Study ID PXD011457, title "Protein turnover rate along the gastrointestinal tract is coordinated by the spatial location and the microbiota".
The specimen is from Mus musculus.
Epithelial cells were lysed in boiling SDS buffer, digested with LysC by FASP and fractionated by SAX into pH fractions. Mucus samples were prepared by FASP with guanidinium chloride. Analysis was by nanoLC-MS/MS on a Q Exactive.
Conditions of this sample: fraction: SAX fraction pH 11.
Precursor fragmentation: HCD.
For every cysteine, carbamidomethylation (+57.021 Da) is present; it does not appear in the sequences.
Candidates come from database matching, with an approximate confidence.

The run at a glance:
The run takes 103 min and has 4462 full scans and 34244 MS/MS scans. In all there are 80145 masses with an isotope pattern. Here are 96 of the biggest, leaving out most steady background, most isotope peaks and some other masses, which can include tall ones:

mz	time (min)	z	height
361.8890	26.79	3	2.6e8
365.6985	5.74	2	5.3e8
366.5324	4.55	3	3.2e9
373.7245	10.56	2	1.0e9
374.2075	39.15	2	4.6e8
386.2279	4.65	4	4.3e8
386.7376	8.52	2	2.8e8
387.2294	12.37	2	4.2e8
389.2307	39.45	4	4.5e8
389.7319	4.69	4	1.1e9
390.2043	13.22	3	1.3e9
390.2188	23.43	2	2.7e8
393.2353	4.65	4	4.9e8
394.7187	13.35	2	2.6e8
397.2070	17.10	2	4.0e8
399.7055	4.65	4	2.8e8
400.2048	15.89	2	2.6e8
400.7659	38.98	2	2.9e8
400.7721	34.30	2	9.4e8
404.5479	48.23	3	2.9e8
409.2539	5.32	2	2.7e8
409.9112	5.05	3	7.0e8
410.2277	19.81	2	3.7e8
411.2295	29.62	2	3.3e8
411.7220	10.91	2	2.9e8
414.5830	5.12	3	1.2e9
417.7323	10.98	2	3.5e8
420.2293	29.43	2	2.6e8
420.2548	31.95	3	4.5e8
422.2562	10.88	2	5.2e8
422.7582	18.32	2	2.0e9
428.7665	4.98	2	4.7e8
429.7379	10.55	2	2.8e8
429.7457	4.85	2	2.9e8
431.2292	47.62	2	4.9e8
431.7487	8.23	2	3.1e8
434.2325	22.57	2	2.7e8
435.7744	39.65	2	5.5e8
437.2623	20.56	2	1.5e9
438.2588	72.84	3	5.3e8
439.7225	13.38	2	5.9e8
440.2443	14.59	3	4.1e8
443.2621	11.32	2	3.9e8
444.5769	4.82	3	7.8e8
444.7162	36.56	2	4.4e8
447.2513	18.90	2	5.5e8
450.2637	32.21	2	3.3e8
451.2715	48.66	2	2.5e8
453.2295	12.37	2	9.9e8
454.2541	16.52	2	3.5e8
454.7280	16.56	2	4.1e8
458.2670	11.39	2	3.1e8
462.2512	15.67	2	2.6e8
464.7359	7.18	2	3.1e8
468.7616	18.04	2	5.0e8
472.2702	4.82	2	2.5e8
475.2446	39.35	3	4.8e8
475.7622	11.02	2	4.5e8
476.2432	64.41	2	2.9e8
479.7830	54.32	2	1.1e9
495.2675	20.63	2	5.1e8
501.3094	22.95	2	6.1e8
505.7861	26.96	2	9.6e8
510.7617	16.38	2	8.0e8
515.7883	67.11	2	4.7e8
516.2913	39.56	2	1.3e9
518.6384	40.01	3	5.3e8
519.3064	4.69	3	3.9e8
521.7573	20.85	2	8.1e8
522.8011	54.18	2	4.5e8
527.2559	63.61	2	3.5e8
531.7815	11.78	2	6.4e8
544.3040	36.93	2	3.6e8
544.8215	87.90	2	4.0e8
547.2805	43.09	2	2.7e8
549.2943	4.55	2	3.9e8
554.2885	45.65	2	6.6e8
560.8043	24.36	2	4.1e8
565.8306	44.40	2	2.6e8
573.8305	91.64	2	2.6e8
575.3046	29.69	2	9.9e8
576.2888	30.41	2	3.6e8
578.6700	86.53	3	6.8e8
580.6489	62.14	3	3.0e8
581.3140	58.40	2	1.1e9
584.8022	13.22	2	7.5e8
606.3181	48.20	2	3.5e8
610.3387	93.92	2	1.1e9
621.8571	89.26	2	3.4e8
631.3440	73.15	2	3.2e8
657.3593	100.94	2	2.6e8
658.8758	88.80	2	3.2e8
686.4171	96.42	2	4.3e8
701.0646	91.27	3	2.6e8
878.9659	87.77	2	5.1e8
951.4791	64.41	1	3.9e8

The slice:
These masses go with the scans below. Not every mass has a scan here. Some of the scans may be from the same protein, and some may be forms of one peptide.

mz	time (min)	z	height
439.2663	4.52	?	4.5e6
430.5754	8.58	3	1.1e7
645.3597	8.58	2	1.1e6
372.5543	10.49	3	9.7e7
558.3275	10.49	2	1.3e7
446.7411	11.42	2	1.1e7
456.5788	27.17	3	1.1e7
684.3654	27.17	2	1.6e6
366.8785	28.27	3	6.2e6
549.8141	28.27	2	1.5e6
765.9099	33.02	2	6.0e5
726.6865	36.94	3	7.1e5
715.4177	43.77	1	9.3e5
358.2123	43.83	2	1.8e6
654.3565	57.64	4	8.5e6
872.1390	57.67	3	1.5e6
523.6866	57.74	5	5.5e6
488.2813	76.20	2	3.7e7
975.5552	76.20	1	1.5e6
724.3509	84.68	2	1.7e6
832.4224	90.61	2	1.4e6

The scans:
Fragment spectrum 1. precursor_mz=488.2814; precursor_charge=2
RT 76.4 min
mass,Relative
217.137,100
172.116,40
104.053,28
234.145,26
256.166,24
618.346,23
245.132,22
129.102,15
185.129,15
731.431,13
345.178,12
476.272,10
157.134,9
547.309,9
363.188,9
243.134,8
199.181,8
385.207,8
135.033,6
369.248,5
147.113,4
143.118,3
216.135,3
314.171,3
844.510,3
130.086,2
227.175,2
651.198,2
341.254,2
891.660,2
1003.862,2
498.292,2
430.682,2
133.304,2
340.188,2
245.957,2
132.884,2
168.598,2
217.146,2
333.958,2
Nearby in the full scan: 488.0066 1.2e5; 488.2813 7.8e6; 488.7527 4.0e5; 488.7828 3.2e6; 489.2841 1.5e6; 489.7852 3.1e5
Candidate peptides: {"MLIAALESK": "secure, 99%"}
Source protein: Myosin-14 (Myh14, Q6URW6)
Ions assigned: 147.113 = y(1)+; 234.145 = y(2)+; 363.188 = y(3)+; 476.272 = y(4)+; 547.309 = y(5)+; 618.346 = y(6)+; 731.431 = y(7)+; 844.510 = y(8)+; 245.132 = b(2)+; 129.102 = y(1)-H2O+; 130.086 = y(1)-NH3+; 216.135 = y(2)-H2O+; 345.178 = y(3)-H2O+; 217.137 = a(2)+; 157.134 = int(IA-CO); 185.129 = int(IA); 199.181 = int(LI-CO); 227.175 = int(LI); 243.134 = int(LE); 256.166 = int(IAA); 314.171 = int(ALE); 369.248 = int(LIAA); 385.207 = int(AALE); 104.053 = immonium M

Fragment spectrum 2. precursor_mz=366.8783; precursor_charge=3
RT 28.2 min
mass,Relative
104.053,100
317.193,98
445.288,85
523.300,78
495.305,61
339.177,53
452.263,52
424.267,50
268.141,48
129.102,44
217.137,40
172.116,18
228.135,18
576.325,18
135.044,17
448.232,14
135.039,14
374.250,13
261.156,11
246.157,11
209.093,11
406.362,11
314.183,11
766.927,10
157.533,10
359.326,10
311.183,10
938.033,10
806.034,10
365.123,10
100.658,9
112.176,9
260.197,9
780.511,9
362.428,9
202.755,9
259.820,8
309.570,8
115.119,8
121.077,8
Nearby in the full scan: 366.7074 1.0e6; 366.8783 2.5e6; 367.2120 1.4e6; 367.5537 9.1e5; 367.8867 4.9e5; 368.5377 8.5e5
Candidate peptides: {"[Gln->pyro-Glu]-QRALAMAARK": "secure, 99%"}
Source protein: Myosin-14 (Myh14, Q6URW6)
Ions assigned: 374.250 = y(3)+; 445.288 = y(4)+; 576.325 = y(5)+; 268.141 = b(2)+; 339.177 = b(3)+; 452.263 = b(4)+; 523.300 = b(5)+; 129.102 = y(1)-H2O+; 311.183 = a(3)+; 424.267 = a(4)+; 495.305 = a(5)+; 104.053 = immonium M

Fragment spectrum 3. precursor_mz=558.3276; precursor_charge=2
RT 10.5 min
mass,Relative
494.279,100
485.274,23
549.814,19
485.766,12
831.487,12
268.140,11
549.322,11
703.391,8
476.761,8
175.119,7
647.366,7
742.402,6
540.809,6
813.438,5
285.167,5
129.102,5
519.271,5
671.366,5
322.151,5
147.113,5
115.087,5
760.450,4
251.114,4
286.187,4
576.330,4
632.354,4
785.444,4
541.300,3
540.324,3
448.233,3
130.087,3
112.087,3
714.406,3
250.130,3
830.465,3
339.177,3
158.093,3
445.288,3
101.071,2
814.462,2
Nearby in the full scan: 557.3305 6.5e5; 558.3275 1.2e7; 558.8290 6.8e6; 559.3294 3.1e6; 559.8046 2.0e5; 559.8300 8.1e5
Relative to scan 2, this peptide measures about 17.03 Da heavier. Recurring here: that scan's y(4)+ and y(5)+. Moved by the same mass: that scan's b(2)+ to 285.167, b(5)+ to 540.324.
Candidate peptides: {"QRALAMAARK": "secure, 99%"}
Source protein: Myosin-14 (Myh14, Q6URW6)
Ions assigned: 147.113 = y(1)+; 445.288 = y(4)+; 576.330 = y(5)+; 647.366 = y(6)+; 760.450 = y(7)+; 831.487 = y(8)+; 285.167 = b(2)+; 540.324 = b(5)+; 671.366 = b(6)+; 742.402 = b(7)+; 813.438 = b(8)+; 485.274 = b(9)++; 129.102 = y(1)-H2O+; 130.087 = y(1)-NH3+; 286.187 = y(2)-NH3+; 814.462 = y(8)-NH3+; 268.140 = b(2)-NH3+; 339.177 = b(3)-NH3+; 476.761 = b(9)-NH3++; 101.071 = a(1)+; 714.406 = a(7)+; 785.444 = a(8)+; 549.322 = precursor-H2O++; 549.814 = precursor-NH3++; 112.087 = immonium R-NH3

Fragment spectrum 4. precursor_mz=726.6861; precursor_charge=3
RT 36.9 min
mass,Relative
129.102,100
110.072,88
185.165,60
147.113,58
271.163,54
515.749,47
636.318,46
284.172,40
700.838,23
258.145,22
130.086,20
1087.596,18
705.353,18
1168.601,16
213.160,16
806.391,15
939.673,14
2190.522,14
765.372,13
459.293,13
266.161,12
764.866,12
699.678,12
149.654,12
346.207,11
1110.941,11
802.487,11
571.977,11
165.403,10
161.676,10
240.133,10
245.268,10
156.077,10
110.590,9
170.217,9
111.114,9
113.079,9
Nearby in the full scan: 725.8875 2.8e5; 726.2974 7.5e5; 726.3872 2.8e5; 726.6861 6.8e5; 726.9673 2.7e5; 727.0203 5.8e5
Candidate peptides: {"RRLDGESSELQEQM[Oxidation]VEQK": "probable, 90%"}
Source protein: Myosin-14 (Myh14, Q6URW6)
Ions assigned: 147.113 = y(1)+; 271.163 = b(4)++; 515.749 = b(9)++; 636.318 = b(11)++; 700.838 = b(12)++; 764.866 = b(13)++; 129.102 = y(1)-H2O+; 130.086 = y(1)-NH3+; 258.145 = y(2)-NH3+; 705.353 = precursor-CH4SO+++; 765.372 = b(13)++ M+1

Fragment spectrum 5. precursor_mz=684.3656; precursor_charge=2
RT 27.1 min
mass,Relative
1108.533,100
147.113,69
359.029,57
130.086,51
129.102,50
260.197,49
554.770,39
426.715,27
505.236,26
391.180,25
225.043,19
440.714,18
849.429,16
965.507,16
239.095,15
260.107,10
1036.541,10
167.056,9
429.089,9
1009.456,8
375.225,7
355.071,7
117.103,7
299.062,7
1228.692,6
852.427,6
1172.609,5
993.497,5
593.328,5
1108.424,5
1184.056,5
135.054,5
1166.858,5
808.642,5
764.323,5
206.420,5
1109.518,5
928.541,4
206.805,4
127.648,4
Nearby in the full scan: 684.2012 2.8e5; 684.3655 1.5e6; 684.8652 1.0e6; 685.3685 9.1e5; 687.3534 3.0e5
Candidate peptides: {"VCGHRGNVLDIK": "secure, 99%"}
Source protein: Coronin-2A (Coro2a, Q8C0P5)
Ions assigned: 147.113 = y(1)+; 260.197 = y(2)+; 375.225 = y(3)+; 260.107 = b(2)+; 391.180 = b(7)++; 440.714 = b(8)++; 993.497 = b(9)+; 1108.533 = b(10)+; 554.770 = b(10)++; 129.102 = y(1)-H2O+; 130.086 = y(1)-NH3+; 764.323 = b(7)-NH3+; 965.507 = a(9)+

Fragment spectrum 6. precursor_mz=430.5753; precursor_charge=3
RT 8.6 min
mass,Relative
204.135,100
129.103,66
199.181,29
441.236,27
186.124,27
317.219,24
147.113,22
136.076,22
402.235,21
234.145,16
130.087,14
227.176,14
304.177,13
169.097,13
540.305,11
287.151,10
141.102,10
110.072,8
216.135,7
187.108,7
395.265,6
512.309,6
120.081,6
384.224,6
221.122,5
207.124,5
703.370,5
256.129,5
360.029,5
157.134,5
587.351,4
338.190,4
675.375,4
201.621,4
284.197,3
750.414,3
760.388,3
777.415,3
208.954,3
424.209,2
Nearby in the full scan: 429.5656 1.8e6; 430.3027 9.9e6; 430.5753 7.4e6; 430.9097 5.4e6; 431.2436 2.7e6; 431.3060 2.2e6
Candidate peptides: {"FRHVYGKPASK": "secure, 99%"}
Source protein: Coronin-2A (Coro2a, Q8C0P5)
Ions assigned: 147.113 = y(1)+; 234.145 = y(2)+; 402.235 = y(4)+; 201.621 = y(4)++; 587.351 = y(6)+; 750.414 = y(7)+; 304.177 = b(2)+; 441.236 = b(3)+; 221.122 = b(3)++; 540.305 = b(4)+; 703.370 = b(5)+; 760.388 = b(6)+; 129.103 = y(1)-H2O+; 130.087 = y(1)-NH3+; 216.135 = y(2)-H2O+; 384.224 = y(4)-H2O+; 287.151 = b(2)-NH3+; 424.209 = b(3)-NH3+; 512.309 = a(4)+; 675.375 = a(5)+; 256.129 = int(PAS); 110.072 = immonium H; 120.081 = immonium F; 136.076 = immonium Y

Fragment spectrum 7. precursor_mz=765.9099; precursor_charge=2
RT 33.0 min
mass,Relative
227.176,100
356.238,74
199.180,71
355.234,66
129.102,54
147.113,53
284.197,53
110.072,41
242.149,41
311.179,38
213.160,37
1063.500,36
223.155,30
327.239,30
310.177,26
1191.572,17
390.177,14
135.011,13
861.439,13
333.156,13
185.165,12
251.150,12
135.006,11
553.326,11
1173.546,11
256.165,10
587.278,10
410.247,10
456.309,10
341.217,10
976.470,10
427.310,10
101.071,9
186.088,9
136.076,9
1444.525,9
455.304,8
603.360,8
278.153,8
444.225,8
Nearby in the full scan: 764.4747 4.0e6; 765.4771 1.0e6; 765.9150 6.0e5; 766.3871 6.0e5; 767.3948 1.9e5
Candidate peptides: {"ILIQSDEETQRAK": "secure, 99%"}
Source protein: Uracil phosphoribosyltransferase homolog (Uprt, B1AVZ0)
Ions assigned: 147.113 = y(1)+; 603.360 = y(5)+; 861.439 = y(7)+; 976.470 = y(8)+; 1063.500 = y(9)+; 1191.572 = y(10)+; 227.176 = b(2)+; 129.102 = y(1)-H2O+; 356.238 = y(3)-H2O+; 1173.546 = y(10)-H2O+; 587.278 = y(10)-H2O++; 199.180 = a(2)+; 355.234 = int(LIQ); 101.071 = immonium Q

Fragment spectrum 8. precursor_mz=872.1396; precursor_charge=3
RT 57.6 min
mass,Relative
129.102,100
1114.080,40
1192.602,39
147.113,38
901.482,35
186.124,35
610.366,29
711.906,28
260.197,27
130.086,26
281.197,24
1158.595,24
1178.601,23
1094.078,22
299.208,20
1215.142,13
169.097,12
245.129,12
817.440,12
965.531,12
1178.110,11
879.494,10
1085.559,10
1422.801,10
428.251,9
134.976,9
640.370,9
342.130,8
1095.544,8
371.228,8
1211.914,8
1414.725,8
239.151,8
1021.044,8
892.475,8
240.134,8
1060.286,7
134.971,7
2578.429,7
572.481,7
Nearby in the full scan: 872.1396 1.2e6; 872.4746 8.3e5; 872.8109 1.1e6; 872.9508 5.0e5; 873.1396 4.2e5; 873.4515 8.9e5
Candidate peptides: {"GKLEEQKPERVKPFMTGAAEQIK": "secure, 99%"}
Source protein: Translationally-controlled tumor protein (Tpt1, P63028)
Ions assigned: 147.113 = y(1)+; 260.197 = y(2)+; 817.440 = y(8)+; 1095.544 = y(10)+; 1192.602 = y(11)+; 901.482 = y(16)++; 965.531 = y(17)++; 1094.078 = y(19)++; 1158.595 = y(20)++; 1215.142 = y(21)++; 186.124 = b(2)+; 299.208 = b(3)+; 428.251 = b(4)+; 1422.801 = b(12)+; 711.906 = b(12)++; 1114.080 = b(20)++; 1178.110 = b(21)++; 129.102 = y(1)-H2O+; 130.086 = y(1)-NH3+; 371.228 = y(3)-NH3+; 1021.044 = y(18)-NH3++; 1085.559 = y(19)-NH3++; 169.097 = b(2)-NH3+; 281.197 = b(3)-H2O+; 245.129 = int(PF); 610.366 = int(PERVK)

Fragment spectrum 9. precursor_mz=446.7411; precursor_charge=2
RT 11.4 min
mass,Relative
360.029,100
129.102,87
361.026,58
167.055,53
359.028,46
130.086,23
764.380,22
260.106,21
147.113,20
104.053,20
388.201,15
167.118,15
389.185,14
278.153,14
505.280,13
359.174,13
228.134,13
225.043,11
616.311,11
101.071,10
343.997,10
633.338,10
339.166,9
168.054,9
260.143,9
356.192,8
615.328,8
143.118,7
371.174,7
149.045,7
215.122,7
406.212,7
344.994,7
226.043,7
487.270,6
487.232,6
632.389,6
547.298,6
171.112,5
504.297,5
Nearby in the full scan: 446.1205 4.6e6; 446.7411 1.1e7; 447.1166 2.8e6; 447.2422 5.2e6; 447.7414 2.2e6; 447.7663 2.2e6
Candidate peptides: {"KMQVQMK": "secure, 99%"}
Source protein: Myosin-14 (Myh14, Q6URW6)
Ions assigned: 147.113 = y(1)+; 278.153 = y(2)+; 406.212 = y(3)+; 505.280 = y(4)+; 633.338 = y(5)+; 764.380 = y(6)+; 260.143 = b(2)+; 388.201 = b(3)+; 487.270 = b(4)+; 615.328 = b(5)+; 129.102 = y(1)-H2O+; 130.086 = y(1)-NH3+; 389.185 = y(3)-NH3+; 616.311 = y(5)-NH3+; 371.174 = b(3)-NH3+; 356.192 = int(QVQ); 359.174 = int(MQV); 487.232 = int(MQVQ); 101.071 = immonium Q; 104.053 = immonium M

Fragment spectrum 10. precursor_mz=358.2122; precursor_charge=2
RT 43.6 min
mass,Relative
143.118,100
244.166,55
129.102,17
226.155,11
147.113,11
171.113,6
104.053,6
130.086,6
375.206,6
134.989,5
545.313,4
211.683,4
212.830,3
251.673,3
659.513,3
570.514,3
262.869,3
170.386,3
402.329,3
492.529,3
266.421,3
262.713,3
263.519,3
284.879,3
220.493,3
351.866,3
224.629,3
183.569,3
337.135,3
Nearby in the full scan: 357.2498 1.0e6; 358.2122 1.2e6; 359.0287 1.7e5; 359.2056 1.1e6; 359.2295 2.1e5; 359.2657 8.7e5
Candidate peptides: {"GIGIMPK": "probable, 95%"}
Source protein: Coronin-2A (Coro2a, Q8C0P5)
Ions assigned: 147.113 = y(1)+; 244.166 = y(2)+; 375.206 = y(3)+; 545.313 = y(5)+; 171.113 = b(2)+; 129.102 = y(1)-H2O+; 130.086 = y(1)-NH3+; 226.155 = y(2)-H2O+; 143.118 = a(2)+; 104.053 = immonium M

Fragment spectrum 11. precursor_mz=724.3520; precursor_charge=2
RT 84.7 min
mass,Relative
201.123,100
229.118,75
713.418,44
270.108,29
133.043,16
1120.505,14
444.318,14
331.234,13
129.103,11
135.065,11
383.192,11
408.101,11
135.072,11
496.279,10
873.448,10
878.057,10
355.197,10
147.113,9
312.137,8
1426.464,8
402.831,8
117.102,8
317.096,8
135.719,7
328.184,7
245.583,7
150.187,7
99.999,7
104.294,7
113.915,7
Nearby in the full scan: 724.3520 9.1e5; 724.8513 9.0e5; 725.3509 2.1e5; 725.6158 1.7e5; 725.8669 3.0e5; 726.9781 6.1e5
Candidate peptides: {"DLVCSCPGDILAK": "secure, 99%"}
Source protein: Receptor-type tyrosine-protein phosphatase H (Ptprh, E9Q0N2)
Ions assigned: 147.113 = y(1)+; 331.234 = y(3)+; 444.318 = y(4)+; 713.418 = y(7)+; 873.448 = y(8)+; 1120.505 = y(10)+; 229.118 = b(2)+; 328.184 = b(3)+; 129.103 = y(1)-H2O+; 201.123 = a(2)+; 270.108 = int(PGD); 383.192 = int(PGDI); 408.101 = int(CSC); 496.279 = int(PGDIL); 133.043 = immonium C(cam)

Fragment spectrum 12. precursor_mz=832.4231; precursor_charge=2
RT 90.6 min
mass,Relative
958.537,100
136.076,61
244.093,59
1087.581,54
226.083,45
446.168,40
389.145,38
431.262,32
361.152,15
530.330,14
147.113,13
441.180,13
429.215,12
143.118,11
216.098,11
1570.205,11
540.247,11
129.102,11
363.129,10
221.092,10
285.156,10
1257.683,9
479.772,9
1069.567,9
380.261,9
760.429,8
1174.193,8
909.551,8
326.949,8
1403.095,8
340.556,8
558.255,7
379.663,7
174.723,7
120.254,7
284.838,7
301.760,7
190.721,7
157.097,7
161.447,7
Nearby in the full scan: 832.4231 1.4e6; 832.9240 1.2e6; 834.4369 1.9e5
Candidate peptides: {"ENYGIEPTMVVQGVK": "secure, 99%"}
Source protein: Ubiquitin-like modifier-activating enzyme 6 (Uba6, Q8C7R4)
Ions assigned: 147.113 = y(1)+; 431.262 = y(4)+; 530.330 = y(5)+; 958.537 = y(9)+; 479.772 = y(9)++; 1087.581 = y(10)+; 1257.683 = y(12)+; 244.093 = b(2)+; 129.102 = y(1)-H2O+; 1069.567 = y(10)-H2O+; 226.083 = b(2)-H2O+; 389.145 = b(3)-H2O+; 446.168 = b(4)-H2O+; 216.098 = a(2)+; 157.097 = int(GV); 221.092 = int(YG); 285.156 = int(VQG); 429.215 = int(PTMV); 136.076 = immonium Y

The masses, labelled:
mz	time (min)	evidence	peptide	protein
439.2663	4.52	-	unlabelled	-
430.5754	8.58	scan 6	FRHVYGKPASK	Coro2a
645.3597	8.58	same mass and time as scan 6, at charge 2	FRHVYGKPASK	Coro2a
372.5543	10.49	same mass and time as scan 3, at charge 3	QRALAMAARK	Myh14
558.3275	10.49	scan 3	QRALAMAARK	Myh14
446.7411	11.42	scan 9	KMQVQMK	Myh14
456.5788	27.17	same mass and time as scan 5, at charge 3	VCGHRGNVLDIK	Coro2a
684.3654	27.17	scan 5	VCGHRGNVLDIK	Coro2a
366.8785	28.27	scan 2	[Gln->pyro-Glu]-QRALAMAARK	Myh14
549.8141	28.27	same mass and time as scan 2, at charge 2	[Gln->pyro-Glu]-QRALAMAARK	Myh14
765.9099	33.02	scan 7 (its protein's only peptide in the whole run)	ILIQSDEETQRAK	Uprt (rests on one peptide)
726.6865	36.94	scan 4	RRLDGESSELQEQM[Oxidation]VEQK	Myh14
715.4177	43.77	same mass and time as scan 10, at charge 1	GIGIMPK	Coro2a
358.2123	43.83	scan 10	GIGIMPK	Coro2a
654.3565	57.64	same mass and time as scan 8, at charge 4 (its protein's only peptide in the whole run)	GKLEEQKPERVKPFMTGAAEQIK	Tpt1 (rests on one peptide)
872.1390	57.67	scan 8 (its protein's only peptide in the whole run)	GKLEEQKPERVKPFMTGAAEQIK	Tpt1 (rests on one peptide)
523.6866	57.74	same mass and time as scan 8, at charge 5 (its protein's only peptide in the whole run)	GKLEEQKPERVKPFMTGAAEQIK	Tpt1 (rests on one peptide)
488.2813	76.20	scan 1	MLIAALESK	Myh14
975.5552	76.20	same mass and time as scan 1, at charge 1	MLIAALESK	Myh14
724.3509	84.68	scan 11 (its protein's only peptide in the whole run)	DLVCSCPGDILAK	Ptprh (rests on one peptide)
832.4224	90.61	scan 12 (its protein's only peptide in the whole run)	ENYGIEPTMVVQGVK	Uba6 (rests on one peptide)

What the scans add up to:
- Scans 1, 2, 3, 4 and 9: 4 peptides of Myosin-14 (Myh14, Q6URW6). These scans cover residues 1079-1096, 1632-1641, 1670-1676 and 1835-1843 of its 2000 residues.
- Scans 5, 6 and 10: 3 peptides of Coronin-2A (Coro2a, Q8C0P5). These scans cover residues 12-22, 78-89 and 321-327 of its 524 residues.